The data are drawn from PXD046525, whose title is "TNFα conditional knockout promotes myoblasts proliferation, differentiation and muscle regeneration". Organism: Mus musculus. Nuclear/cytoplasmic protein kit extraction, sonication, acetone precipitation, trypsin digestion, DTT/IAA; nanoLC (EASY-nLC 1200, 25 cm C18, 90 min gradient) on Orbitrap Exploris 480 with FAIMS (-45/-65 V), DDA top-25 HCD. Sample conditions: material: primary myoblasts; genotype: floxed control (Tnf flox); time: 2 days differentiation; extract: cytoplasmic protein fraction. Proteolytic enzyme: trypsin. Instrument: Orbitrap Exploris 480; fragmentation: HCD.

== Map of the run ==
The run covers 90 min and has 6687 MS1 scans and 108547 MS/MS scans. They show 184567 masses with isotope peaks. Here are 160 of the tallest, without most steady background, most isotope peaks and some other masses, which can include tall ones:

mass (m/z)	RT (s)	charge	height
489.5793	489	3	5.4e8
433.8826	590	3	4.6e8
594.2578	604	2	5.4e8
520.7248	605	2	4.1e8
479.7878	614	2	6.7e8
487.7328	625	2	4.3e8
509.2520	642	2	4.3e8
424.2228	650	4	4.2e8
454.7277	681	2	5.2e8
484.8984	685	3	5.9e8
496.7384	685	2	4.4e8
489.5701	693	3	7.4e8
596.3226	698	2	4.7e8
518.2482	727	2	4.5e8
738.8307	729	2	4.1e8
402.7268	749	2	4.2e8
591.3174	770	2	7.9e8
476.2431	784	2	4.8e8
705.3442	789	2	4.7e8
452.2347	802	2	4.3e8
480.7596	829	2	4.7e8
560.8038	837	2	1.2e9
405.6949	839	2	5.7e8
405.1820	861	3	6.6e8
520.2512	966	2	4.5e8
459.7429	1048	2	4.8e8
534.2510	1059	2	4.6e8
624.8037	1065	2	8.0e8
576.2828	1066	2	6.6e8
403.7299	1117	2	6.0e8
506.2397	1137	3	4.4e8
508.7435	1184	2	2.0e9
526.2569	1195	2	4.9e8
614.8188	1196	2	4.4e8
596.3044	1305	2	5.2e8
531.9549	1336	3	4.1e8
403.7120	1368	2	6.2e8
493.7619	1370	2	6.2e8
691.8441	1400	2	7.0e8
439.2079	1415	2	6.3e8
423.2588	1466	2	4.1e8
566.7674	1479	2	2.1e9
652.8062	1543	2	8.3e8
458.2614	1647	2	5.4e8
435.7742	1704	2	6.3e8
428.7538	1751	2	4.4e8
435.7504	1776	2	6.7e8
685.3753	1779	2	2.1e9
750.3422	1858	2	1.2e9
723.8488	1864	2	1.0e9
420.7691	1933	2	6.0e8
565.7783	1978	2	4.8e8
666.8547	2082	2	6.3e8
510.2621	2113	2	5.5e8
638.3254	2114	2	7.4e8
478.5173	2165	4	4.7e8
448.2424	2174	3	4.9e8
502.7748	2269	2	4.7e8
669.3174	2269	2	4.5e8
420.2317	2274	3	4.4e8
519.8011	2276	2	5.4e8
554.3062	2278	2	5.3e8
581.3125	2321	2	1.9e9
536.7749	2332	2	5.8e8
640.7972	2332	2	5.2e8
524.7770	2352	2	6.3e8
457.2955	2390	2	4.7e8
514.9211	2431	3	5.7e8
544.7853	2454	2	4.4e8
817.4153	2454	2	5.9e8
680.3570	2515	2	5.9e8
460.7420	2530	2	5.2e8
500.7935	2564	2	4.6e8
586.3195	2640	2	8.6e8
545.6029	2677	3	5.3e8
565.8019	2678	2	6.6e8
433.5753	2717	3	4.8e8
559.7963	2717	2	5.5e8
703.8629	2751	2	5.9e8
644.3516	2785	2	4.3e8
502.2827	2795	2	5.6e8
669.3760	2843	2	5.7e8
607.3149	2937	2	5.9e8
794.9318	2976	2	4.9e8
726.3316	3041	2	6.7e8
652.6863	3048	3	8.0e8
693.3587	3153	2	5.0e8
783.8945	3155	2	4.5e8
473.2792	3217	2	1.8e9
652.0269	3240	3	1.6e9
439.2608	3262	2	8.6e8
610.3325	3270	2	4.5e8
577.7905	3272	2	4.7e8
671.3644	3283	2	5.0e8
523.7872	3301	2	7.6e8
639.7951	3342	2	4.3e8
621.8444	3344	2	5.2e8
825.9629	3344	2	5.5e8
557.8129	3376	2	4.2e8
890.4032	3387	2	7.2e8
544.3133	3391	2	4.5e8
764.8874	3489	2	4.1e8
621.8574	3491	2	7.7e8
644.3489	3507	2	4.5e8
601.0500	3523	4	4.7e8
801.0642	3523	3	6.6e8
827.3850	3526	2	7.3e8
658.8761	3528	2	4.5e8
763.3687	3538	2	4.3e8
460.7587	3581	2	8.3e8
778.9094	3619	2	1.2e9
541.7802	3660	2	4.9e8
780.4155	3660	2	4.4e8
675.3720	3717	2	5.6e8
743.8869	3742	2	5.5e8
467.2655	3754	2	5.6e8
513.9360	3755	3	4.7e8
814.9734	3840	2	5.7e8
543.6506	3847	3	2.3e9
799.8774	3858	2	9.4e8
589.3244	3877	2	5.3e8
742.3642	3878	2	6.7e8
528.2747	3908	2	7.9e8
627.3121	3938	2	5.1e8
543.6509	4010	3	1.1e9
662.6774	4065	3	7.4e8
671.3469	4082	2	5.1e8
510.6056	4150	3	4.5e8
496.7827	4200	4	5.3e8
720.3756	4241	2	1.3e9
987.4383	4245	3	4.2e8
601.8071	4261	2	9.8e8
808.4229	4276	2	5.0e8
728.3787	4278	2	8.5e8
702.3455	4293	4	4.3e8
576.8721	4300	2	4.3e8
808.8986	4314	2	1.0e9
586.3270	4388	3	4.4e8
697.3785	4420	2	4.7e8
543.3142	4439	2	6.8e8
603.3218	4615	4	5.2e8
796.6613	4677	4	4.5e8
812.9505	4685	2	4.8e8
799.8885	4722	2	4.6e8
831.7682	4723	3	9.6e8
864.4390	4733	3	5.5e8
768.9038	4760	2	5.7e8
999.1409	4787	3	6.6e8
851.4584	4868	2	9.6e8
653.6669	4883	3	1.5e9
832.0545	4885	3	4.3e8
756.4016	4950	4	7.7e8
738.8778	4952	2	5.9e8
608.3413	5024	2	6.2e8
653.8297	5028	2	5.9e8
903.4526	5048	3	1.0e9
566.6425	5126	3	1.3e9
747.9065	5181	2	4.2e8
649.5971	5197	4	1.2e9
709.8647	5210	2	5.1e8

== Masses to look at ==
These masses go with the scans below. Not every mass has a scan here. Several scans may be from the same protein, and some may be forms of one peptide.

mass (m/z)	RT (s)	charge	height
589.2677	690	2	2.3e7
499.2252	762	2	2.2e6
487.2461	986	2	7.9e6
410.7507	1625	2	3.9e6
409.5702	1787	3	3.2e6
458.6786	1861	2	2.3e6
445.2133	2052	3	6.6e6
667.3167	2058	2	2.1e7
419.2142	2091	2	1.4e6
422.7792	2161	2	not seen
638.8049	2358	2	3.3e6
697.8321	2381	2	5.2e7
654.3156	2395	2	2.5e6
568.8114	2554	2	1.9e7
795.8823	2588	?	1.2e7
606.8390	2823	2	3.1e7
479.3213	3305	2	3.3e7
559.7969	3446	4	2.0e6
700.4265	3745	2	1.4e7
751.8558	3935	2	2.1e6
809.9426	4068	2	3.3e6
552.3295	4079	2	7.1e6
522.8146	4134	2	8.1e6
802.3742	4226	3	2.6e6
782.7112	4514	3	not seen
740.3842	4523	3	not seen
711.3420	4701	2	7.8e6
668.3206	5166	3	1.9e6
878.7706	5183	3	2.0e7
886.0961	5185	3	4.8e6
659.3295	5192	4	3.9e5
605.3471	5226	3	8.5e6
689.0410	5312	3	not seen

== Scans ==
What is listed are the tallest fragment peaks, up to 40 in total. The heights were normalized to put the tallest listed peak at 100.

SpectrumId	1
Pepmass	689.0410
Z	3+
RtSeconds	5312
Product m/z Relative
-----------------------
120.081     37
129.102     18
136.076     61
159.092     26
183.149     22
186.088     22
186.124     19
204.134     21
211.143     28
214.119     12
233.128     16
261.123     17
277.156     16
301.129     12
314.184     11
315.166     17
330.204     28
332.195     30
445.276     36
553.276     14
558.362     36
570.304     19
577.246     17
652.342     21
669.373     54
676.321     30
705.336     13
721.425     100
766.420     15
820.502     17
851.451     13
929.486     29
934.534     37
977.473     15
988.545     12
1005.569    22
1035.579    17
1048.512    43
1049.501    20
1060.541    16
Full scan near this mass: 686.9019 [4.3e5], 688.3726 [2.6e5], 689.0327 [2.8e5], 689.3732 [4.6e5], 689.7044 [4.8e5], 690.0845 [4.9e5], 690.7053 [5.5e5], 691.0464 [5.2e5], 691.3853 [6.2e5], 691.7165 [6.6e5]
Interpretation: VGIWNVPYMANVYLIQGK (fairly high, 90%)
Protein: Procollagen-lysine,2-oxoglutarate 5-dioxygenase 2 (Plod2, Q9R0B9)
Annotation:
- 129.102: a2
- 136.076: immonium Y
- 159.092: immonium W
- 186.088: int(AN)
- 186.124: y2-H2O
- 204.134: y2
- 214.119: int(NV)
- 233.128: int(PY-CO)
- 261.123: int(PY)
- 277.156: int(YL)
- 301.129: int(WN)
- 314.184: y3-H2O
- 315.166: y3-NH3
- 332.195: y3
- 445.276: y4
- 553.276: b5-NH3
- 558.362: y5
- 570.304: b5
- 577.246: int(PYMAN)
- 652.342: b6-NH3
- 669.373: b6
- 721.425: y6
- 766.420: b7
- 820.502: y7
- 929.486: b8
- 934.534: y8
- 988.545: y9-NH3
- 1005.569: y9
- 1060.541: b9

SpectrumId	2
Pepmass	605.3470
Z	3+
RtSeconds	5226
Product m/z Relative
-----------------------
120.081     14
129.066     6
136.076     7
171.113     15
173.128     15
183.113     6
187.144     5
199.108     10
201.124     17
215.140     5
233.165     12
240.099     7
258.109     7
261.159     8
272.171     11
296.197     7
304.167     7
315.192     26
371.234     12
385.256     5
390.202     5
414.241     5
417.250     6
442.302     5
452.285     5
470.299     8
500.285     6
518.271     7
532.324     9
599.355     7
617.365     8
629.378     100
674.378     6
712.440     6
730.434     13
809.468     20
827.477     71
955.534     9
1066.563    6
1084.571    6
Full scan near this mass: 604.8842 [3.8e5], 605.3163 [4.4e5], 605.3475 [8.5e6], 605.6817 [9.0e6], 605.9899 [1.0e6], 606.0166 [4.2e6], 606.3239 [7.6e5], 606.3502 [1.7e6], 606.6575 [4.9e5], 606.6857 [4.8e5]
Interpretation: VTLGVFIEQPTPFLPR (high, 99%)
Protein: Procollagen-lysine,2-oxoglutarate 5-dioxygenase 2 (Plod2, Q9R0B9)
Annotation:
- 120.081: immonium F
- 171.113: int(LG)
- 173.128: a2
- 183.113: b2-H2O
- 187.144: int(TL-CO)
- 199.108: int(PT)
- 201.124: b2
- 215.140: int(TL)
- 233.165: int(FI-CO)
- 240.099: int(EQ-H2O)
- 258.109: int(EQ)
- 261.159: int(FI)
- 272.171: y2
- 296.197: b3-H2O
- 304.167: int(GVF)
- 315.192: y5++
- 371.234: b4
- 385.256: y3
- 390.202: int(FIE)
- 414.241: y7++
- 417.250: int(LGVF)
- 442.302: a5
- 452.285: b5-H2O
- 470.299: b5
- 532.324: y4
- 599.355: b6-H2O
- 617.365: b6
- 629.378: y5
- 712.440: b7-H2O
- 730.434: y6
- 809.468: y7-H2O
- 827.477: y7
- 955.534: y8
- 1066.563: y9-H2O
- 1084.571: y9

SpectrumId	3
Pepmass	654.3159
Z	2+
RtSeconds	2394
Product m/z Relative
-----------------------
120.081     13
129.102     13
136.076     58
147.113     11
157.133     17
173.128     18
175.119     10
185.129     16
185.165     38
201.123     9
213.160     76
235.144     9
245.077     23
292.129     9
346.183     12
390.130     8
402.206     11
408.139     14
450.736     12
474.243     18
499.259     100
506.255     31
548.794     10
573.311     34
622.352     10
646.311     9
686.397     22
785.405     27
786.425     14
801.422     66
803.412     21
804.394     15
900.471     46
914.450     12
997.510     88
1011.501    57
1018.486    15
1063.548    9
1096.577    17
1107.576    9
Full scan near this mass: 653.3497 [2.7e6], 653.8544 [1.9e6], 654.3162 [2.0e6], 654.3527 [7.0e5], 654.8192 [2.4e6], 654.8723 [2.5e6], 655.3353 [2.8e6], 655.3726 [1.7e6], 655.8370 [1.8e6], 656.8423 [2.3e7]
Interpretation: EDYVDIVQGNR (high, 99%)
Protein: Procollagen-lysine,2-oxoglutarate 5-dioxygenase 2 (Plod2, Q9R0B9)
Annotation:
- 136.076: immonium Y
- 175.119: y1
- 245.077: b2
- 346.183: y3
- 390.130: b3-H2O
- 408.139: b3
- 474.243: y4
- 573.311: y5
- 686.397: y6
- 801.422: y7
- 1063.548: y9

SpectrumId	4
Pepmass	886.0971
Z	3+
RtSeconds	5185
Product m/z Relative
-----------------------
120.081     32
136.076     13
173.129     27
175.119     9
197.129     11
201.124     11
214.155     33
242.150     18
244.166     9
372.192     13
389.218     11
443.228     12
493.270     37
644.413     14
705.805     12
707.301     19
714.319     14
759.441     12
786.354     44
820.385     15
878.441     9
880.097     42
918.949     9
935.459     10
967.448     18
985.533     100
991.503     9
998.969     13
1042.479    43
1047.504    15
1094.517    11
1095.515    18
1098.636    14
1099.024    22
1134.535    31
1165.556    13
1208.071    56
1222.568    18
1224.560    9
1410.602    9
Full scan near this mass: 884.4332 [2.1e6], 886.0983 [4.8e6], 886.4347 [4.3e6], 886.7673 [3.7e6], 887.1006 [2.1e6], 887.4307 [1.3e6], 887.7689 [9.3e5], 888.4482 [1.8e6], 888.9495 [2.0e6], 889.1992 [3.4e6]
Interpretation: QLFALSC(+57.02)AAEEQGMLPEDLSGVIR + a sodium ion in place of a proton (+21.982 Da) (site open) (low, 40%)
Protein: Guanine nucleotide-binding protein G(i) subunit alpha-2 (Gnai2, P08752), if the peptide is right
Annotation:
- 120.081: immonium F
- 173.129: int(LS-CO)
- 175.119: y1
- 201.124: int(LS)
- 214.155: a2
- 242.150: b2
- 372.192: b3-NH3
- 389.218: b3
- 443.228: b4-NH3
- 493.270: y9++
- 644.413: y6
- 759.441: y7
- 880.097: prec-H2O+++
- 918.949: y17++
- 985.533: y9
- 998.969: y18++
- 1042.479: y19++
- 1098.636: y10
- 1099.024: y20++
- 1134.535: y21++
- 1208.071: y22++
- 1410.602: b13-NH3

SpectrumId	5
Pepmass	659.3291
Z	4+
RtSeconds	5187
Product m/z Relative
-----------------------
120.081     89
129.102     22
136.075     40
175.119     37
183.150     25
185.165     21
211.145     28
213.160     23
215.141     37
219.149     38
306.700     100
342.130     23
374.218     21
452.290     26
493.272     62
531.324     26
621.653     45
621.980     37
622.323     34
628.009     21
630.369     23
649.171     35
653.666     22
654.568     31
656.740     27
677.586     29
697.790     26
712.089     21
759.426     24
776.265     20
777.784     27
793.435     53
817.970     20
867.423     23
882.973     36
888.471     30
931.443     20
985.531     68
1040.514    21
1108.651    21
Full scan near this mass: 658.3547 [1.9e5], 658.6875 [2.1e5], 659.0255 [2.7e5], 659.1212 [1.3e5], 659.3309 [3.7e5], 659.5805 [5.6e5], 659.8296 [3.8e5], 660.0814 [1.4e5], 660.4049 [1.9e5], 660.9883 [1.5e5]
Interpretation: QLFALSC(+57.02)AAEEQGMLPEDLSGVIR (low, 60%)
Protein: Guanine nucleotide-binding protein G(i) subunit alpha-2 (Gnai2, P08752), if the peptide is right
Annotation:
- 120.081: immonium F
- 175.119: y1
- 342.130: int(PED)
- 493.272: y9++
- 531.324: y5
- 759.426: y7
- 888.471: y8
- 985.531: y9

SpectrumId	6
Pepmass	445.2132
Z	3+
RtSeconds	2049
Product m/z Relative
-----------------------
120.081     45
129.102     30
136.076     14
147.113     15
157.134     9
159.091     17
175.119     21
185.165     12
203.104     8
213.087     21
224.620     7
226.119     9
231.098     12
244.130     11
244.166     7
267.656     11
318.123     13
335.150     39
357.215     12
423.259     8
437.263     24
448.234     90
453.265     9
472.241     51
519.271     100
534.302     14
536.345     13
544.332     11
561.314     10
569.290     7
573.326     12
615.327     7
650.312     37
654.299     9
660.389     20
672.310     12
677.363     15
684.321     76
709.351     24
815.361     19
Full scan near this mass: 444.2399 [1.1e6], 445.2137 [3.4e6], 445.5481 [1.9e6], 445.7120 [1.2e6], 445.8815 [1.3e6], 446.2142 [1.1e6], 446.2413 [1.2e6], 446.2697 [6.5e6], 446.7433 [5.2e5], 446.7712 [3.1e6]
Interpretation: DKLDPDMALC(+57.02)R (high, 99%)
Protein: Procollagen-lysine,2-oxoglutarate 5-dioxygenase 2 (Plod2, Q9R0B9)
Annotation:
- 175.119: y1
- 213.087: int(DP)
- 224.620: y3++
- 226.119: b2-H2O
- 244.130: b2
- 318.123: y2-NH3
- 335.150: y2
- 357.215: b3
- 448.234: y3
- 472.241: b4
- 519.271: y4
- 569.290: b5
- 650.312: y5
- 684.321: b6
- 815.361: b7

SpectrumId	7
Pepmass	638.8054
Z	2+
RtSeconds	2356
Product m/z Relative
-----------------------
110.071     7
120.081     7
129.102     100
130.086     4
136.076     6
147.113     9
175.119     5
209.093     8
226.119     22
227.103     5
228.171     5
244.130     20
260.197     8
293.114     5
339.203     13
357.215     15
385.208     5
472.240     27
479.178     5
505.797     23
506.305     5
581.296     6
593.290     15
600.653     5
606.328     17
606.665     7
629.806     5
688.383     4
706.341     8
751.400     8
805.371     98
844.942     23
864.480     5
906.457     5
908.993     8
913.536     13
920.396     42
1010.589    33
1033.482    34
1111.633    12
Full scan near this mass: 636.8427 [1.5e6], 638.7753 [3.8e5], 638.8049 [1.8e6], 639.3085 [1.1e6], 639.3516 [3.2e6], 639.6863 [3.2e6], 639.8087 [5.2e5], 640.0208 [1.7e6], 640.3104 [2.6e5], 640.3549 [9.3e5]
Against scan 6, this peptide measures about 57.02 Da lighter. Shared peaks include scan 6's b2, b3, b4 and y1. Moved by the same mass: that scan's y5 to 593.290.
Interpretation: DKLDPDMALCR (high, 99%)
Protein: Procollagen-lysine,2-oxoglutarate 5-dioxygenase 2 (Plod2, Q9R0B9)
Annotation:
- 175.119: y1
- 226.119: b2-H2O
- 227.103: b2-NH3
- 244.130: b2
- 339.203: b3-H2O
- 357.215: b3
- 472.240: b4
- 581.296: y10++
- 593.290: y5
- 629.806: prec-H2O++
- 805.371: y7
- 920.396: y8
- 1033.482: y9

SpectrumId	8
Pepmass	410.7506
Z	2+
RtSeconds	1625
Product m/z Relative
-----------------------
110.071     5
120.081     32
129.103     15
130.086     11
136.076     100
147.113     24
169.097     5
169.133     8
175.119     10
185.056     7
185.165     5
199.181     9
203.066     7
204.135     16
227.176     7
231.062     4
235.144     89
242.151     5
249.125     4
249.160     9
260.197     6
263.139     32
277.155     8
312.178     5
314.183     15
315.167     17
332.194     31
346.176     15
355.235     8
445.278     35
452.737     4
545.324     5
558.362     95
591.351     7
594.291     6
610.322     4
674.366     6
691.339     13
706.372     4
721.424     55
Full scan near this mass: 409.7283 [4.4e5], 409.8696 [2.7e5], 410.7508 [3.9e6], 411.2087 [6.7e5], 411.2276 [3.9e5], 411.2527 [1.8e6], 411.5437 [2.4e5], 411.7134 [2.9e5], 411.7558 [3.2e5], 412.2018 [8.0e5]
Relative to scan 1, the neutral mass is about 1244.61 Da lighter. Recurring here: that scan's y2, y3, y4, y5 and y6.
Interpretation: VYLIQGK (high, 99%)
Protein: Procollagen-lysine,2-oxoglutarate 5-dioxygenase 2 (Plod2, Q9R0B9)
Annotation:
- 129.103: y1-H2O
- 130.086: y1-NH3
- 136.076: immonium Y
- 147.113: y1
- 199.181: int(LI-CO)
- 204.135: y2
- 227.176: int(LI)
- 235.144: a2
- 242.151: int(IQ)
- 249.160: int(YL-CO)
- 263.139: b2
- 277.155: int(YL)
- 314.183: y3-H2O
- 315.167: y3-NH3
- 332.194: y3
- 355.235: int(LIQ)
- 445.278: y4
- 558.362: y5
- 721.424: y6

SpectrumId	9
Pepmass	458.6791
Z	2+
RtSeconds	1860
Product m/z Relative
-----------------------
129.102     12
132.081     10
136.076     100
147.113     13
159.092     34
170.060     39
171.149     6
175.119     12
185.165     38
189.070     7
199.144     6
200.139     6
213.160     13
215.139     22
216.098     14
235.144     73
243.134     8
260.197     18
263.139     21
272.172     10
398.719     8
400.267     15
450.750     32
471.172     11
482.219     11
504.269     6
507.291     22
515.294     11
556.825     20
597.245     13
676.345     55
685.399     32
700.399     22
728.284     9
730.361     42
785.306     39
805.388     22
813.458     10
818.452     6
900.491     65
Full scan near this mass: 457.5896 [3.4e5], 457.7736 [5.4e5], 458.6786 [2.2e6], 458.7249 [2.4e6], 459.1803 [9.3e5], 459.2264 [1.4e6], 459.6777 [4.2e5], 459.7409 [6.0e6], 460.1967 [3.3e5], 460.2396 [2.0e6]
Interpretation: MGMDFC(+57.02)R (fairly high, 90%)
Protein: Procollagen-lysine,2-oxoglutarate 5-dioxygenase 2 (Plod2, Q9R0B9)
Annotation:
- 175.119: y1
- 189.070: b2
- 482.219: y3
- 597.245: y4
- 728.284: y5
- 785.306: y6

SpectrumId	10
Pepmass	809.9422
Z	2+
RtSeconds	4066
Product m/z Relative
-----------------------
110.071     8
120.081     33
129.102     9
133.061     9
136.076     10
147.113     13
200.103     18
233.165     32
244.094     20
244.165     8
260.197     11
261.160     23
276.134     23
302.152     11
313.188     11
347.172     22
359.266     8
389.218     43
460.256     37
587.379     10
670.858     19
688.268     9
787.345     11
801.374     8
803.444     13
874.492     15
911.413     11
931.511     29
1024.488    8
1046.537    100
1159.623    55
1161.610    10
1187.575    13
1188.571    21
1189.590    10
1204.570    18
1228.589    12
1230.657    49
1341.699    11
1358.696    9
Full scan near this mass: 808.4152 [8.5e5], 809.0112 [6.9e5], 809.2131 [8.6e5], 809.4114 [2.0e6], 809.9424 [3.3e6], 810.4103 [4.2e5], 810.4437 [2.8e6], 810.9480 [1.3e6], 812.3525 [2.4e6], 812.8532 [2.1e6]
Interpretation: IFQALN(+0.98)GATDEVVLK (high, 99%)
Protein: Procollagen-lysine,2-oxoglutarate 5-dioxygenase 2 (Plod2, Q9R0B9)
Annotation:
- 120.081: immonium F
- 129.102: y1-H2O
- 147.113: y1
- 200.103: int(QA)
- 233.165: a2
- 244.094: int(N(+0.98)GA)
- 260.197: y2
- 261.160: b2
- 276.134: int(FQ)
- 313.188: int(QAL)
- 347.172: int(FQA)
- 359.266: y3
- 389.218: b3
- 460.256: b4
- 587.379: y5
- 670.858: y13-H2O++
- 874.492: y8
- 931.511: y9
- 1046.537: y10
- 1159.623: y11
- 1230.657: y12
- 1341.699: y13-NH3

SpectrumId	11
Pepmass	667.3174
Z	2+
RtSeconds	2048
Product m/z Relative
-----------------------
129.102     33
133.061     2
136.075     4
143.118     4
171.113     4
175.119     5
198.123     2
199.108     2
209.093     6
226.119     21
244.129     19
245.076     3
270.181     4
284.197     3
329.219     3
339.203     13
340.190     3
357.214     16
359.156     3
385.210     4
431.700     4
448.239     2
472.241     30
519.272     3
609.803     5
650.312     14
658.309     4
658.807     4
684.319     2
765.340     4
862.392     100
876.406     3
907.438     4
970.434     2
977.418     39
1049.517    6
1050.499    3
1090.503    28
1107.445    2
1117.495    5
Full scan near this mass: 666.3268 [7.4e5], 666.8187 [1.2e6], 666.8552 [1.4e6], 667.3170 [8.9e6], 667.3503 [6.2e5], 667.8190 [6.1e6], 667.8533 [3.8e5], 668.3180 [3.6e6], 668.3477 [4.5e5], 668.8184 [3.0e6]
Same neutral mass as scan 6, at another charge and at about the same time. Recurring here: that scan's b2, b3, b4, b6, y1, y3, y4 and y5.
Interpretation: DKLDPDMALC(+57.02)R (high, 99%)
Protein: Procollagen-lysine,2-oxoglutarate 5-dioxygenase 2 (Plod2, Q9R0B9)
Annotation:
- 175.119: y1
- 226.119: b2-H2O
- 244.129: b2
- 329.219: a3
- 339.203: b3-H2O
- 340.190: b3-NH3
- 357.214: b3
- 431.700: y7++
- 448.239: y3
- 472.241: b4
- 519.272: y4
- 609.803: y10++
- 650.312: y5
- 658.309: prec-H2O++
- 658.807: prec-NH3++
- 684.319: b6
- 765.340: y6
- 862.392: y7
- 977.418: y8
- 1090.503: y9

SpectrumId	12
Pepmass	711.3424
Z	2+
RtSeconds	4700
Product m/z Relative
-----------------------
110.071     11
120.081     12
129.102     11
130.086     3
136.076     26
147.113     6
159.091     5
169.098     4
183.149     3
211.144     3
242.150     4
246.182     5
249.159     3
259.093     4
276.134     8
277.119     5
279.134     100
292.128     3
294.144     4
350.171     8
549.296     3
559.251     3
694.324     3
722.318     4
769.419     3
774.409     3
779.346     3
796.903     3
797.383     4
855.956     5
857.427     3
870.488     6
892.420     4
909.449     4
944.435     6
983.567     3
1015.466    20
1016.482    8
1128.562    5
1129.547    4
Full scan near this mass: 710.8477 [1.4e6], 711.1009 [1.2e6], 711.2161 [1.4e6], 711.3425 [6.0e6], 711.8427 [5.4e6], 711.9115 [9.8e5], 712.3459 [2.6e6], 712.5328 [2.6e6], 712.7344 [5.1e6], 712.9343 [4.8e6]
Interpretation: YLNSGGFIGYAPY (medium, 70%)
Protein: Procollagen-lysine,2-oxoglutarate 5-dioxygenase 2 (Plod2, Q9R0B9), if the peptide is right
Annotation:
- 120.081: immonium F
- 136.076: immonium Y
- 169.098: int(AP)
- 249.159: a2
- 279.134: y2
- 292.128: int(GYA)
- 350.171: y3
- 722.318: b7-NH3
- 892.420: b9-NH3
- 909.449: b9
- 944.435: y9

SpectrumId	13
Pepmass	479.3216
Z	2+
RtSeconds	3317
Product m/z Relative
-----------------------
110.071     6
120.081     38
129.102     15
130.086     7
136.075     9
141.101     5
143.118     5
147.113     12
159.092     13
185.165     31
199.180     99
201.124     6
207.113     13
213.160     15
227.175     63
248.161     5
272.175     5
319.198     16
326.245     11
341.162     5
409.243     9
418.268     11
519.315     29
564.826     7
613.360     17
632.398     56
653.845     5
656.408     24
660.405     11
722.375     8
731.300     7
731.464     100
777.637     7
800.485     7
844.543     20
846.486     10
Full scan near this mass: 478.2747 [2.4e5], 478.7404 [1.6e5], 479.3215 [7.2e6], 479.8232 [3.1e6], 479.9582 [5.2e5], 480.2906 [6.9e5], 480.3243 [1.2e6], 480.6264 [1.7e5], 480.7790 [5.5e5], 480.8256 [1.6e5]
Interpretation: LLVITVATK (low, 50%); or LLVLTVATK (low, 50%)
The I/L forms fit the peaks equally well.
Protein: Procollagen-lysine,2-oxoglutarate 5-dioxygenase 2 (Plod2, Q9R0B9) (or a close relative)
Annotation, assuming the first:
- 129.102: y1-H2O
- 130.086: y1-NH3
- 147.113: y1
- 185.165: int(LV-CO)
- 199.180: a2
- 201.124: y4-NH3++
- 213.160: int(LV)
- 227.175: b2
- 248.161: y2
- 319.198: y3
- 326.245: b3
- 418.268: y4
- 519.315: y5
- 632.398: y6
- 731.464: y7
- 844.543: y8

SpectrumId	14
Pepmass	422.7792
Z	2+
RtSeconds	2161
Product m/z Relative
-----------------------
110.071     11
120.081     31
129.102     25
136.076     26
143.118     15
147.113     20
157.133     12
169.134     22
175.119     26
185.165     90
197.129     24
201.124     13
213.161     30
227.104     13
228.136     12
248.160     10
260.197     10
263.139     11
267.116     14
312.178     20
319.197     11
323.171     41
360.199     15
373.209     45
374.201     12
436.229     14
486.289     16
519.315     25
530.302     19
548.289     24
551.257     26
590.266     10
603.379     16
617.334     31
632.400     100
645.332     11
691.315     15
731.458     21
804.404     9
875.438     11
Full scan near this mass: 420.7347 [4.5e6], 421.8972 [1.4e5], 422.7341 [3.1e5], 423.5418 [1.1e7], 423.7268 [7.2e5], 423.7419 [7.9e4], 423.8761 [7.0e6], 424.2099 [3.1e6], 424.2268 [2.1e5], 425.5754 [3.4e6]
Interpretation: LVITVATK (low, 50%); or LVLTVATK (low, 50%)
The I/L forms fit the peaks equally well.
Protein: Procollagen-lysine,2-oxoglutarate 5-dioxygenase 2 (Plod2, Q9R0B9) (or a close relative)
Annotation, assuming the first:
- 129.102: y1-H2O
- 147.113: y1
- 185.165: a2
- 201.124: y4-NH3++
- 213.161: b2
- 248.160: y2
- 319.197: y3
- 373.209: int(TVAT)
- 519.315: y5
- 632.400: y6
- 731.458: y7

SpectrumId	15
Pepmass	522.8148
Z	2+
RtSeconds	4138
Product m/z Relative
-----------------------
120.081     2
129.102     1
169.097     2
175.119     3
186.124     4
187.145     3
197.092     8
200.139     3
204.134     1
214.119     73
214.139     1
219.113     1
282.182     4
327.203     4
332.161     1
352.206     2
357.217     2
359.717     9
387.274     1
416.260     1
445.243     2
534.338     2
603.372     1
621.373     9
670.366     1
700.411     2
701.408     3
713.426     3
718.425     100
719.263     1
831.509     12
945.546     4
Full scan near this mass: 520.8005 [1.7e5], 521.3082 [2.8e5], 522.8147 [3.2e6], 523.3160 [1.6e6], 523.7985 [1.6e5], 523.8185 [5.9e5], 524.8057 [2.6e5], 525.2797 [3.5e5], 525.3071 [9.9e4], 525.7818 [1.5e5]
Interpretation: VNIPSFIVR (high, 99%)
Protein: Small ribosomal subunit protein uS4 (Rps9, Q6ZWN5)
Annotation:
- 120.081: immonium F
- 175.119: y1
- 186.124: a2
- 197.092: b2-NH3
- 214.119: b2
- 327.203: b3
- 332.161: int(PSF)
- 359.717: y6++
- 387.274: y3
- 416.260: y7++
- 445.243: int(IPSF)
- 534.338: y4
- 621.373: y5
- 700.411: y6-H2O
- 718.425: y6
- 831.509: y7
- 945.546: y8

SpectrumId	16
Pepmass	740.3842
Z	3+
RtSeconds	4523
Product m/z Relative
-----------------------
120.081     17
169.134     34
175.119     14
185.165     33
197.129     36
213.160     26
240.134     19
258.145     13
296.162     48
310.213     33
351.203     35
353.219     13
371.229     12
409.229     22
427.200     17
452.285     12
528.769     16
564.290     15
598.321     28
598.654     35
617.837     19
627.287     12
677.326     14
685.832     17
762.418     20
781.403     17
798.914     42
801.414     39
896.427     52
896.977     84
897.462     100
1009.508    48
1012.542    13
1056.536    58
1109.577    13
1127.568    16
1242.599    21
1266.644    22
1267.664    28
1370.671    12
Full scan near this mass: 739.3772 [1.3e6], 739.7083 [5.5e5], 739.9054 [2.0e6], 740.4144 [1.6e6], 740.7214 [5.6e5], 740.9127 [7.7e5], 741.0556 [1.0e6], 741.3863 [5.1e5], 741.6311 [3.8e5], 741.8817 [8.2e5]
Interpretation: (-17.03)-QALMPVILQDAPSAPGHTPHR (high, 99%)
Protein: Serine/threonine-protein kinase D2 (Prkd2, Q8BZ03)
Annotation:
- 169.134: int(PV-CO)
- 175.119: y1
- 185.165: int(VI-CO)
- 197.129: int(PV)
- 213.160: int(VI)
- 296.162: b3
- 310.213: int(PVI)
- 409.229: y3
- 427.200: b4
- 528.769: y10++
- 564.290: y11++
- 677.326: y13-NH3++
- 685.832: y13++
- 798.914: y15++
- 801.414: y7
- 896.977: y17++
- 897.462: b18-NH3++
- 1056.536: y10
- 1109.577: y11-H2O
- 1127.568: y11
- 1242.599: y12
- 1370.671: y13

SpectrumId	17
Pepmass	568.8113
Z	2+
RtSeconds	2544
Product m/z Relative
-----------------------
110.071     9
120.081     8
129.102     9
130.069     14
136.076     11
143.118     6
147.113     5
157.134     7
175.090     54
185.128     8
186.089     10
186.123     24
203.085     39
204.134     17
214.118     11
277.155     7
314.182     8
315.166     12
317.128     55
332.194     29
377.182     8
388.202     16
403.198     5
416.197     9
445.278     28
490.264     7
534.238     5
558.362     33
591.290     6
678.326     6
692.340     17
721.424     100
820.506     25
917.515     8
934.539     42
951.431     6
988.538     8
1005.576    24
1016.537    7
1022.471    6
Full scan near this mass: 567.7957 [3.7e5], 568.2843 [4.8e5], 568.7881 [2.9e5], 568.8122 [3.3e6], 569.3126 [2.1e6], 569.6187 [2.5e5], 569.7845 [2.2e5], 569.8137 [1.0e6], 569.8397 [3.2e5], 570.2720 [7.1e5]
Relative to scan 8, this peptide measures about 316.12 Da heavier. The peaks in common include scan 8's y1, y2, y3, y4, y5 and y6.
Interpretation: MANVYLIQGK (high, 99%)
Protein: Procollagen-lysine,2-oxoglutarate 5-dioxygenase 2 (Plod2, Q9R0B9)
Annotation:
- 129.102: y1-H2O
- 136.076: immonium Y
- 147.113: y1
- 175.090: a2
- 186.089: int(AN)
- 186.123: y2-H2O
- 203.085: b2
- 204.134: y2
- 214.118: int(NV)
- 277.155: int(YL)
- 314.182: y3-H2O
- 315.166: y3-NH3
- 317.128: b3
- 332.194: y3
- 377.182: int(NVY)
- 388.202: a4
- 416.197: b4
- 445.278: y4
- 490.264: int(NVYL)
- 558.362: y5
- 692.340: b6
- 721.424: y6
- 917.515: y8-NH3
- 934.539: y8
- 1005.576: y9

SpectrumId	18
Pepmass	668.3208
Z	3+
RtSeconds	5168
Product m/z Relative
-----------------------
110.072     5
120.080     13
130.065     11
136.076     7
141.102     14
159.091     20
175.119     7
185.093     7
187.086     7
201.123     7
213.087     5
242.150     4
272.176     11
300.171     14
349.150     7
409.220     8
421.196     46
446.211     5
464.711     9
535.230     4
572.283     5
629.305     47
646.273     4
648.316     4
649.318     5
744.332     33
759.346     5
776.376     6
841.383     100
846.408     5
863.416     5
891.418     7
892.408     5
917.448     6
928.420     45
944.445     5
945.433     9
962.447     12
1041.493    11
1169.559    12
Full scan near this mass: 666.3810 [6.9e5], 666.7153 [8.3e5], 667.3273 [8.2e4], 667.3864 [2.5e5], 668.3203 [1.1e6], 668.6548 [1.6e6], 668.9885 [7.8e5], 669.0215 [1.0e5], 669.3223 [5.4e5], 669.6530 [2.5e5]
Interpretation: LWSNFWGALSPDGYYAR (high, 99%)
Protein: Procollagen-lysine,2-oxoglutarate 5-dioxygenase 2 (Plod2, Q9R0B9)
Annotation:
- 120.080: immonium F
- 136.076: immonium Y
- 159.091: immonium W
- 175.119: y1
- 185.093: int(SP)
- 201.123: int(LS)
- 213.087: int(PD)
- 242.150: int(GAL)
- 272.176: a2
- 300.171: b2
- 349.150: int(SNF)
- 409.220: y3
- 421.196: y7++
- 464.711: y8++
- 535.230: int(WSNF)
- 572.283: y4
- 629.305: y5
- 648.316: b5
- 744.332: y6
- 841.383: y7
- 863.416: a7
- 891.418: b7
- 928.420: y8
- 944.445: b8-H2O
- 945.433: y16++
- 962.447: b8
- 1041.493: y9
- 1169.559: y11

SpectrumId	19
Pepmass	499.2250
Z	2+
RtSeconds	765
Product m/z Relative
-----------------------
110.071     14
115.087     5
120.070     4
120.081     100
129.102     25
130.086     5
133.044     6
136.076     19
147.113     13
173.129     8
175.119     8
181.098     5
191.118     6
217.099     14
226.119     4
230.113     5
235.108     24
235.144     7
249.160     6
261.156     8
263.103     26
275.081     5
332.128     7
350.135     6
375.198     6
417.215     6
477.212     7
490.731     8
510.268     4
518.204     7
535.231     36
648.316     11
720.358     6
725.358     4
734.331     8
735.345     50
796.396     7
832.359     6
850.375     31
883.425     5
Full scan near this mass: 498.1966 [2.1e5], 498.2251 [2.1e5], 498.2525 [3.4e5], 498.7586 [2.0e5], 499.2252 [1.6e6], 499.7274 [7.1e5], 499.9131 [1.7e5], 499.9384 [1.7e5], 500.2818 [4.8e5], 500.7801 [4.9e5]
Interpretation: FDSIC(+57.02)NNK (high, 99%)
Protein: Guanine nucleotide-binding protein G(i) subunit alpha-2 (Gnai2, P08752) (or a close relative)
Annotation:
- 120.081: immonium F
- 129.102: y1-H2O
- 130.086: y1-NH3
- 133.044: immonium C(cam)
- 147.113: y1
- 235.108: a2
- 261.156: y2
- 263.103: b2
- 275.081: int(C(+57.02)N)
- 332.128: b3-H2O
- 350.135: b3
- 375.198: y3
- 518.204: y4-NH3
- 535.231: y4
- 648.316: y5
- 735.345: y6
- 832.359: y7-H2O
- 850.375: y7

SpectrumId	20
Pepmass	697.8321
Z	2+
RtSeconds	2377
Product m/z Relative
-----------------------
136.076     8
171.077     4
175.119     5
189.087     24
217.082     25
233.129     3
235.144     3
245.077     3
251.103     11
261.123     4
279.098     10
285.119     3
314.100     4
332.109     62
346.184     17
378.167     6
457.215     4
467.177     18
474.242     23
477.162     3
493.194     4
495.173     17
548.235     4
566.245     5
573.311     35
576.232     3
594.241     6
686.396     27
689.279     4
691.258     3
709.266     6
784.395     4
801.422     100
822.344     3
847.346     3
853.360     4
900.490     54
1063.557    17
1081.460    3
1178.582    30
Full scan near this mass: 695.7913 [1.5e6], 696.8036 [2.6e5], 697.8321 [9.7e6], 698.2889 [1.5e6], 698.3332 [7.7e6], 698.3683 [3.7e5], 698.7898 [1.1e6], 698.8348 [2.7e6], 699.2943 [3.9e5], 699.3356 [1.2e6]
Compared with scan 3, this peptide measures about 87.03 Da heavier. Shared peaks include that scan's y1, y3, y4, y5, y6, y7 and y9. Shifted by that mass: scan 3's b2 to 332.109 (b3 here), b3 to 495.173 (b4 here).
Interpretation: SEDYVDIVQGNR (high, 99%)
Protein: Procollagen-lysine,2-oxoglutarate 5-dioxygenase 2 (Plod2, Q9R0B9)
Annotation:
- 136.076: immonium Y
- 175.119: y1
- 189.087: a2
- 217.082: b2
- 245.077: int(ED)
- 251.103: int(DY-CO)
- 279.098: int(DY)
- 314.100: b3-H2O
- 332.109: b3
- 346.184: y3
- 378.167: int(DYV)
- 457.215: y4-NH3
- 467.177: a4
- 474.242: y4
- 477.162: b4-H2O
- 493.194: int(DYVD)
- 495.173: b4
- 566.245: a5
- 573.311: y5
- 576.232: b5-H2O
- 594.241: b5
- 686.396: y6
- 691.258: b6-H2O
- 709.266: b6
- 784.395: y7-NH3
- 801.422: y7
- 900.490: y8
- 1063.557: y9
- 1178.582: y10

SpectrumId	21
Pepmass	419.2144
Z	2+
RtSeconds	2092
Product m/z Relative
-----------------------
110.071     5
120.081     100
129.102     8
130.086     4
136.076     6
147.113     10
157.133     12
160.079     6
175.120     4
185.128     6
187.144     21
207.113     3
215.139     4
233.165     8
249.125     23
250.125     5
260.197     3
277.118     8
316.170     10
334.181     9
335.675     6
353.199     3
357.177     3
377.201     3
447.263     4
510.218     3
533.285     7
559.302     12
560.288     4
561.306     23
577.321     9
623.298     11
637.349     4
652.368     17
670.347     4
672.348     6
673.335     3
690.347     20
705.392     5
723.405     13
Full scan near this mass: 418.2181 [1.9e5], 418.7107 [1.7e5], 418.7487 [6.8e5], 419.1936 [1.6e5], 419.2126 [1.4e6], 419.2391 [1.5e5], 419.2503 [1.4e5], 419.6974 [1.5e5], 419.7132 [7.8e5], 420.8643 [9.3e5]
Interpretation: FENGKSR (fairly high, 95%)
Protein: Procollagen-lysine,2-oxoglutarate 5-dioxygenase 2 (Plod2, Q9R0B9)
Annotation:
- 120.081: immonium F
- 175.120: y1
- 249.125: a2
- 277.118: b2
- 447.263: y4
- 561.306: y5
- 690.347: y6

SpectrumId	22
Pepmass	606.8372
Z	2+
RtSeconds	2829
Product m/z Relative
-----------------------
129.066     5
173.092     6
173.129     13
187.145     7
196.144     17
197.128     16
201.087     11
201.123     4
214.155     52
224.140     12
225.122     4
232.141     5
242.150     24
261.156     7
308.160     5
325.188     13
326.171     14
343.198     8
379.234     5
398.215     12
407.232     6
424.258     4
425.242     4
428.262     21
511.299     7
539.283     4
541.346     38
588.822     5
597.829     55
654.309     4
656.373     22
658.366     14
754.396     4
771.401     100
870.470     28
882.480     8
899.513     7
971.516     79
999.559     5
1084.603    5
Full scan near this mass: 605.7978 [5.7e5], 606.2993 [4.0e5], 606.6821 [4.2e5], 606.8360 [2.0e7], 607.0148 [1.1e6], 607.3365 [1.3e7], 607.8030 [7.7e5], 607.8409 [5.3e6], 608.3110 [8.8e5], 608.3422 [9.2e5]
Interpretation: EALQLFIHNK (fairly high, 90%)
Protein: Procollagen-lysine,2-oxoglutarate 5-dioxygenase 2 (Plod2, Q9R0B9)
Annotation:
- 173.092: a2
- 201.087: b2
- 261.156: y2
- 398.215: y3
- 511.299: y4
- 658.366: y5
- 882.480: y7-NH3
- 899.513: y7

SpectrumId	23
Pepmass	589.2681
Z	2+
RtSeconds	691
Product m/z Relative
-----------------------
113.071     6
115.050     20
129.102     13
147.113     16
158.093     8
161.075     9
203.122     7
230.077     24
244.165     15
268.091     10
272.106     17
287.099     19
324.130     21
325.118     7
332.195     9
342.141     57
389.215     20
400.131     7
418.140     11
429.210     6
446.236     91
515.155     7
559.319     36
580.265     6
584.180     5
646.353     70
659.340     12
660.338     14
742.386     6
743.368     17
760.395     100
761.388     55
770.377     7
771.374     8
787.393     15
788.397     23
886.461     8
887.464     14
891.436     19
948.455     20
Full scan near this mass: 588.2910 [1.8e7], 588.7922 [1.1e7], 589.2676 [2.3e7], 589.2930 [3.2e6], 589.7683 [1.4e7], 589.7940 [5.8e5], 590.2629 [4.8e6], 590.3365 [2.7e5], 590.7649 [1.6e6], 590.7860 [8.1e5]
Interpretation: GGDGMNSIGGGQK (high, 99%)
Protein: Procollagen-lysine,2-oxoglutarate 5-dioxygenase 2 (Plod2, Q9R0B9)
Annotation:
- 115.050: b2
- 129.102: y1-H2O
- 147.113: y1
- 230.077: b3
- 287.099: b4
- 332.195: y3
- 389.215: y4
- 400.131: b5-H2O
- 418.140: b5
- 429.210: y5-NH3
- 446.236: y5
- 515.155: b6-NH3
- 559.319: y6
- 580.265: prec-H2O++
- 646.353: y7
- 742.386: y8-H2O
- 743.368: y8-NH3
- 760.395: y8
- 891.436: y9
- 948.455: y10

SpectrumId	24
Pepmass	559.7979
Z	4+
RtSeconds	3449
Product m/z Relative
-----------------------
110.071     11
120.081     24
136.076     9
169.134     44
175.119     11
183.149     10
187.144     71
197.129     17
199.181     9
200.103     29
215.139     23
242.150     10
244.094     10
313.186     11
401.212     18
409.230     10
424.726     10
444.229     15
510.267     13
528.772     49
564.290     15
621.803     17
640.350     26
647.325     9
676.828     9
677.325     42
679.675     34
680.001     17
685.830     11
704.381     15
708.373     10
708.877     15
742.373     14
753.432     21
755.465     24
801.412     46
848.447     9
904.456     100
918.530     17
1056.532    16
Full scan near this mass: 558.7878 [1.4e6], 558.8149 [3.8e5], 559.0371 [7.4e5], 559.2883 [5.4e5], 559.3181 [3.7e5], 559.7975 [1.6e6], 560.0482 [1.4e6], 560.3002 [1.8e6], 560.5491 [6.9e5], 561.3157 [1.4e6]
Compared with scan 16, this peptide measures about 17.03 Da heavier. Shared peaks include scan 16's y1, y3, y7, y10, y10++, y11++ and y13++. Shifted by that mass: scan 16's b3 to 313.186, b4 to 444.229.
Interpretation: QALMPVILQDAPSAPGHTPHR (high, 99%)
Protein: Serine/threonine-protein kinase D2 (Prkd2, Q8BZ03)
Annotation:
- 110.071: immonium H
- 169.134: int(PV-CO)
- 175.119: y1
- 197.129: int(PV)
- 200.103: b2
- 242.150: int(LQ)
- 244.094: int(QD)
- 313.186: b3
- 401.212: y7++
- 409.230: y3
- 444.229: b4
- 528.772: y10++
- 564.290: y11++
- 621.803: y12++
- 640.350: b6
- 676.828: y13-H2O++
- 677.325: y13-NH3++
- 685.830: y13++
- 742.373: y14++
- 753.432: b7
- 801.412: y7
- 848.447: y16++
- 1056.532: y10

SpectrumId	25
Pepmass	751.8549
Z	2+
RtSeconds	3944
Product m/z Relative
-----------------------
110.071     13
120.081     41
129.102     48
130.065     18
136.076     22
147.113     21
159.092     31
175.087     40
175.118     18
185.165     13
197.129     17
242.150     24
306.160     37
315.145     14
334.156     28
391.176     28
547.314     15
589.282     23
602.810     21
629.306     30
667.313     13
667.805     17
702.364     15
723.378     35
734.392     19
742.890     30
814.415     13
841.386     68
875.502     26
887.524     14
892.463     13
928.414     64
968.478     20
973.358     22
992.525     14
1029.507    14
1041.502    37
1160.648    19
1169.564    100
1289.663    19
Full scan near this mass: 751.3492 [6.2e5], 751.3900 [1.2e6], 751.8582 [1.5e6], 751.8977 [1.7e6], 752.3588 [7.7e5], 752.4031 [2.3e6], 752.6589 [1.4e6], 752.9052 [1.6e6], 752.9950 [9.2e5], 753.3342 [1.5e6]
Compared with scan 18, the neutral mass is about 500.25 Da lighter. The peaks in common include scan 18's y1, y5, y7, y8, y9 and y11. Shifted by that mass: scan 18's b7 to 391.176 (b3 here).
Interpretation: FWGALSPDGYYAR (high, 99%)
Protein: Procollagen-lysine,2-oxoglutarate 5-dioxygenase 2 (Plod2, Q9R0B9)
Annotation:
- 120.081: immonium F
- 136.076: immonium Y
- 159.092: immonium W
- 175.118: y1
- 242.150: int(GAL)
- 306.160: a2
- 315.145: int(WGA)
- 334.156: b2
- 391.176: b3
- 629.306: y5
- 841.386: y7
- 928.414: y8
- 1041.502: y9
- 1169.564: y11

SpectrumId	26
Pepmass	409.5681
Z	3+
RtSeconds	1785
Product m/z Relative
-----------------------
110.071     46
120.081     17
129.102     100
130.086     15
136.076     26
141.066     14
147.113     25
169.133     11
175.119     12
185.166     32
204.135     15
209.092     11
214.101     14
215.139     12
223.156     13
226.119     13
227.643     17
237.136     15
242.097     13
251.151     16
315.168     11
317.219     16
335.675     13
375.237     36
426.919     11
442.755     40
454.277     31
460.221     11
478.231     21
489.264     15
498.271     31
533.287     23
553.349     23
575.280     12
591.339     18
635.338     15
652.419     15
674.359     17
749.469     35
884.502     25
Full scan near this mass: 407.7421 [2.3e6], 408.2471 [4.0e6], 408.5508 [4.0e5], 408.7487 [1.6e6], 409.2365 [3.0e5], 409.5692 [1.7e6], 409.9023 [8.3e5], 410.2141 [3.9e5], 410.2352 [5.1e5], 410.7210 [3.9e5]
Interpretation: ADKYPVVHIGK (high, 99%)
Protein: Procollagen-lysine,2-oxoglutarate 5-dioxygenase 2 (Plod2, Q9R0B9)
Annotation:
- 110.071: immonium H
- 129.102: y1-H2O
- 130.086: y1-NH3
- 136.076: immonium Y
- 147.113: y1
- 204.135: y2
- 223.156: int(HI-CO)
- 227.643: y4++
- 237.136: int(VH)
- 251.151: int(HI)
- 315.168: b3
- 317.219: y3
- 375.237: y7++
- 454.277: y4
- 460.221: b4-H2O
- 478.231: b4
- 553.349: y5
- 575.280: b5
- 652.419: y6
- 674.359: b6
- 749.469: y7

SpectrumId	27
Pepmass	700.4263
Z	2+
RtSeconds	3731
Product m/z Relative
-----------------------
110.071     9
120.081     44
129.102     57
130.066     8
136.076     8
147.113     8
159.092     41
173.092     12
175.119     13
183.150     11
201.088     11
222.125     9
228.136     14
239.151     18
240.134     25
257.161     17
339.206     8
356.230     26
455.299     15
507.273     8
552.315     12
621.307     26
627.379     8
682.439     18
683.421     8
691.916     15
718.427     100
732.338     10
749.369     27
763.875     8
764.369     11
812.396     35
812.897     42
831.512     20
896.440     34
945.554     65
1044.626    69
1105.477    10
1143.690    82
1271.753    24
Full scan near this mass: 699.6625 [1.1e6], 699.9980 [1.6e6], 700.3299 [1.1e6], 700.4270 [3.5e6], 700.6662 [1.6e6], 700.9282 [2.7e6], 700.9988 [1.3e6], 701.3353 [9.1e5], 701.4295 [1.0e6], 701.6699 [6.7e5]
Compared with scan 15, this peptide measures about 355.22 Da heavier. The peaks in common include that scan's y1, y6, y7 and y8.
Interpretation: KQVVNIPSFIVR (high, 99%)
Protein: Small ribosomal subunit protein uS4 (Rps9, Q6ZWN5)
Annotation:
- 120.081: immonium F
- 175.119: y1
- 228.136: int(QV)
- 239.151: b2-H2O
- 240.134: b2-NH3
- 257.161: b2
- 339.206: b3-NH3
- 356.230: b3
- 455.299: b4
- 552.315: b5-NH3
- 627.379: y11-H2O++
- 691.916: prec-NH3++
- 718.427: y6
- 831.512: y7
- 945.554: y8
- 1044.626: y9
- 1143.690: y10
- 1271.753: y11

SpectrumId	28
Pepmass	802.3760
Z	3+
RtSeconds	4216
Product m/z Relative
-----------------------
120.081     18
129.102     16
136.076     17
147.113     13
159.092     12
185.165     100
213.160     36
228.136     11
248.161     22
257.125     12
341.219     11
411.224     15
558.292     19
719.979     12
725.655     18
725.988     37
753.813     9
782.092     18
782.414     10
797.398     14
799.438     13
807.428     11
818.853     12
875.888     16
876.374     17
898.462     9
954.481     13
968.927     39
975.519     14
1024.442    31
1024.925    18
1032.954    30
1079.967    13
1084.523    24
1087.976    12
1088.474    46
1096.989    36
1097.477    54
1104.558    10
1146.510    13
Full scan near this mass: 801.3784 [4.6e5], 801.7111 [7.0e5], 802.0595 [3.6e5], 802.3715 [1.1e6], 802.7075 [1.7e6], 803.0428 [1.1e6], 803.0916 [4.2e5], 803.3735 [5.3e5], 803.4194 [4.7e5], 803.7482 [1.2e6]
Interpretation: LVQQWNLQDNDDDQLFYTK and a sodium ion in place of a proton (+21.982 Da), position not fixed by the fragments (fairly high, 90%)
Protein: Procollagen-lysine,2-oxoglutarate 5-dioxygenase 2 (Plod2, Q9R0B9)
Annotation:
- 120.081: immonium F
- 129.102: y1-H2O
- 136.076: immonium Y
- 147.113: y1
- 159.092: immonium W
- 185.165: a2
- 213.160: b2
- 228.136: int(VQ)
- 248.161: y2
- 257.125: int(QQ)
- 341.219: b3
- 411.224: y3
- 558.292: y4
- 753.813: y12-NH3++
- 782.414: y6-NH3
- 799.438: y6
- 818.853: y13++
- 875.888: y14++
- 968.927: y15++
- 1024.442: y16-NH3++
- 1032.954: y16++
- 1087.976: y17-H2O++
- 1088.474: y17-NH3++
- 1096.989: y17++
- 1146.510: y18++

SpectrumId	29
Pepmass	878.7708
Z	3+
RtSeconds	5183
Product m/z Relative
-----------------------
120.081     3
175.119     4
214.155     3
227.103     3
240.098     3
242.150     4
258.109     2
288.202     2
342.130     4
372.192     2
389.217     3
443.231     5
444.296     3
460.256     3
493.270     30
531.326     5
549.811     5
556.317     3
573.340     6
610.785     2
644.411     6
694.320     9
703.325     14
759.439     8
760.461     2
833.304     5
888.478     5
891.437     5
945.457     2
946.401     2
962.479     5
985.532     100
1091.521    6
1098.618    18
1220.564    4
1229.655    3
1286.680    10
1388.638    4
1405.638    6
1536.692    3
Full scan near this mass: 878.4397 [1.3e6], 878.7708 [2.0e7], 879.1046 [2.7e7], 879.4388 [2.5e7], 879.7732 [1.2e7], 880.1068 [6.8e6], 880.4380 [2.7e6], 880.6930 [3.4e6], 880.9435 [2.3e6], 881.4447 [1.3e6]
Interpretation: QLFALSC(+57.02)AAEEQGMLPEDLSGVIR (high, 99%)
Protein: Guanine nucleotide-binding protein G(i) subunit alpha-2 (Gnai2, P08752)
Annotation:
- 120.081: immonium F
- 175.119: y1
- 214.155: a2
- 227.103: int(PE)
- 240.098: int(EQ-H2O)
- 242.150: b2
- 258.109: int(EQ)
- 288.202: y2
- 342.130: int(PED)
- 372.192: b3-NH3
- 389.217: b3
- 443.231: b4-NH3
- 444.296: y4
- 460.256: b4
- 493.270: y9++
- 531.326: y5
- 549.811: y10++
- 556.317: b5-NH3
- 573.340: b5
- 644.411: y6
- 759.439: y7
- 888.478: y8
- 891.437: b8
- 945.457: b9-NH3
- 962.479: b9
- 985.532: y9
- 1091.521: b10
- 1098.618: y10
- 1220.564: b11
- 1229.655: y11
- 1286.680: y12
- 1405.638: b13
- 1536.692: b14

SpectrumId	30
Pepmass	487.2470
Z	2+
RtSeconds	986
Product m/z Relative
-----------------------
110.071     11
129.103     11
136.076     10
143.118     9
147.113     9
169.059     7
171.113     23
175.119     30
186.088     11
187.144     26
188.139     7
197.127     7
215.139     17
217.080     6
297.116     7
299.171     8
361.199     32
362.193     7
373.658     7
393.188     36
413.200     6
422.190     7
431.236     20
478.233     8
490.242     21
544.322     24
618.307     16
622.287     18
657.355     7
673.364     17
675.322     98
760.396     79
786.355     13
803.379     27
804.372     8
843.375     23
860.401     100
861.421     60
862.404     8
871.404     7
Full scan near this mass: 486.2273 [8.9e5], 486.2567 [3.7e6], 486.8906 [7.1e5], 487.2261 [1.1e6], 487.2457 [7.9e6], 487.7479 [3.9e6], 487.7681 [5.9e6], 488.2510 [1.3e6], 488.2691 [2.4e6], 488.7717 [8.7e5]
Interpretation: LGQGQEWR (high, 99%)
Protein: Procollagen-lysine,2-oxoglutarate 5-dioxygenase 2 (Plod2, Q9R0B9)
Annotation:
- 143.118: a2
- 171.113: b2
- 175.119: y1
- 186.088: int(GQ)
- 299.171: b3
- 361.199: y2
- 393.188: y6-H2O++
- 422.190: y7-NH3++
- 490.242: y3
- 675.322: y5
- 786.355: y6-NH3
- 803.379: y6
- 843.375: y7-NH3
- 860.401: y7

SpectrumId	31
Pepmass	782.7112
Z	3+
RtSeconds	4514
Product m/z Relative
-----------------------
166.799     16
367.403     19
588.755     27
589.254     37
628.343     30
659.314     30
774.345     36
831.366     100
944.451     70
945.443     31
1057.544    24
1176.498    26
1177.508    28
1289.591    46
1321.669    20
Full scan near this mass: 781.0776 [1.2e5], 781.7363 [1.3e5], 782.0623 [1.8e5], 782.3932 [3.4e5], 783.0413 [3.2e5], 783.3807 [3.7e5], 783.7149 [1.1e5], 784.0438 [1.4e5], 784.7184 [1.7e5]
Interpretation: YHPTTC(+57.02)TISDLIIGN(+0.98)SYSFR (fairly high, 90%)
Protein: Myosin-binding protein H (Mybph, P70402)
Annotation:
- 588.755: b10++
- 589.254: b10++ 13C
- 659.314: y5
- 774.345: y6
- 831.366: y7
- 944.451: y8
- 1057.544: y9
- 1176.498: b10
- 1177.508: b10 13C
- 1289.591: b11

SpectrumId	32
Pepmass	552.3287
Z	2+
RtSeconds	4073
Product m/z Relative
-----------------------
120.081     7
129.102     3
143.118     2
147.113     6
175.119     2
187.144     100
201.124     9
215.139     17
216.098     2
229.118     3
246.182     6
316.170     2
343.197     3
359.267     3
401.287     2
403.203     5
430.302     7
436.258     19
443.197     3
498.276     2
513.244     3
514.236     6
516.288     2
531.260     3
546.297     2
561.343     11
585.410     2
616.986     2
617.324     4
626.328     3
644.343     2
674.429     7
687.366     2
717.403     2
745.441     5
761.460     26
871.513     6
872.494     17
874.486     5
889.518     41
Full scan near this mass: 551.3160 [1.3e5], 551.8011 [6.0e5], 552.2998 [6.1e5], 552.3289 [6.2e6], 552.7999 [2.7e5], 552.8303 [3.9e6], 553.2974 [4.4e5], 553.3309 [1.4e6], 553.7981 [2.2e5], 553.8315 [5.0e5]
Interpretation: TIQSIMAIVK (high, 99%)
Protein: Guanine nucleotide-binding protein G(i) subunit alpha-2 (Gnai2, P08752)
Annotation:
- 129.102: y1-H2O
- 147.113: y1
- 187.144: a2
- 201.124: int(SI)
- 215.139: b2
- 216.098: int(QS)
- 246.182: y2
- 316.170: int(IMA)
- 343.197: b3
- 359.267: y3
- 403.203: int(SIMA)
- 430.302: y4
- 436.258: y8-H2O++
- 561.343: y5
- 674.429: y6
- 761.460: y7
- 871.513: y8-H2O
- 872.494: y8-NH3
- 889.518: y8

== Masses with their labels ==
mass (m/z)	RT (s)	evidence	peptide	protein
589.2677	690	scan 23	GGDGMNSIGGGQK	Plod2
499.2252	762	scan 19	FDSIC(+57.02)NNK	Gnai2 (or a close relative)
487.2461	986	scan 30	LGQGQEWR	Plod2
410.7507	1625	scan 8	VYLIQGK	Plod2
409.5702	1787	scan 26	ADKYPVVHIGK	Plod2
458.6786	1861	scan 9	MGMDFC(+57.02)R	Plod2
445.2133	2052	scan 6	DKLDPDMALC(+57.02)R	Plod2
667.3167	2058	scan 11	DKLDPDMALC(+57.02)R	Plod2
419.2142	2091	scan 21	FENGKSR	Plod2
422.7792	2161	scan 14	LVITVATK (I or L uncertain)	Plod2 (or a close relative)
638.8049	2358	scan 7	DKLDPDMALCR	Plod2
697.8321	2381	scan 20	SEDYVDIVQGNR	Plod2
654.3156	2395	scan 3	EDYVDIVQGNR	Plod2
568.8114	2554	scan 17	MANVYLIQGK	Plod2
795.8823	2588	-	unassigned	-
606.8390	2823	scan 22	EALQLFIHNK	Plod2
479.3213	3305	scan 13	LLVITVATK (I or L uncertain)	Plod2 (or a close relative)
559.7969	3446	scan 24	QALMPVILQDAPSAPGHTPHR	Prkd2
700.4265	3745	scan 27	KQVVNIPSFIVR	Rps9
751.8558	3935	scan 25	FWGALSPDGYYAR	Plod2
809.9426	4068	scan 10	IFQALN(+0.98)GATDEVVLK	Plod2
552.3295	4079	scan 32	TIQSIMAIVK	Gnai2
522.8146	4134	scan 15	VNIPSFIVR	Rps9
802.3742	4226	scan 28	LVQQWNLQDNDDDQLFYTK + a sodium ion in place of a proton (+21.982 Da) (site open)	Plod2
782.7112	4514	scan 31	YHPTTC(+57.02)TISDLIIGN(+0.98)SYSFR	Mybph
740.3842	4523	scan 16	(-17.03)-QALMPVILQDAPSAPGHTPHR	Prkd2
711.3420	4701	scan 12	YLNSGGFIGYAPY (uncertain)	Plod2, if the peptide is right
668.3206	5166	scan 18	LWSNFWGALSPDGYYAR	Plod2
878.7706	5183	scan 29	QLFALSC(+57.02)AAEEQGMLPEDLSGVIR	Gnai2
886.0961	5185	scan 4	QLFALSC(+57.02)AAEEQGMLPEDLSGVIR and a sodium ion in place of a proton (+21.982 Da), position not fixed by the fragments (only a guess)	Gnai2, if the peptide is right
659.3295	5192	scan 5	QLFALSC(+57.02)AAEEQGMLPEDLSGVIR (uncertain)	Gnai2, if the peptide is right
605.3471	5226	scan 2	VTLGVFIEQPTPFLPR	Plod2
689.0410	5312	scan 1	VGIWNVPYMANVYLIQGK	Plod2

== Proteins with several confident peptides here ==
- Scans 1, 2, 3, 6, 7, 8, 9, 10, 11, 13, 14, 17, 18, 20, 21, 22, 23, 25, 26, 28 and 30: 19 peptides of Procollagen-lysine,2-oxoglutarate 5-dioxygenase 2 (Plod2, Q9R0B9). These scans cover residues 39-47, 69-89, 151-161, 179-197, 218-239, 298-313, 326-335, 374-380, 424-470 and 485-495 of its 737 residues. 2 of the peptides could also come from a close relative. Scan 12 may belong here too.
- Scans 15 and 27: 2 peptides of Small ribosomal subunit protein uS4 (Rps9, Q6ZWN5). These scans cover residues 139-150 of its 194 residues.
- Scans 19, 29 and 32: 3 peptides of Guanine nucleotide-binding protein G(i) subunit alpha-2 (Gnai2, P08752). These scans cover residues 77-86, 106-129 and 251-258 of its 355 residues. 1 of the peptides could also come from a close relative. Scans 4 and 5 may belong here too.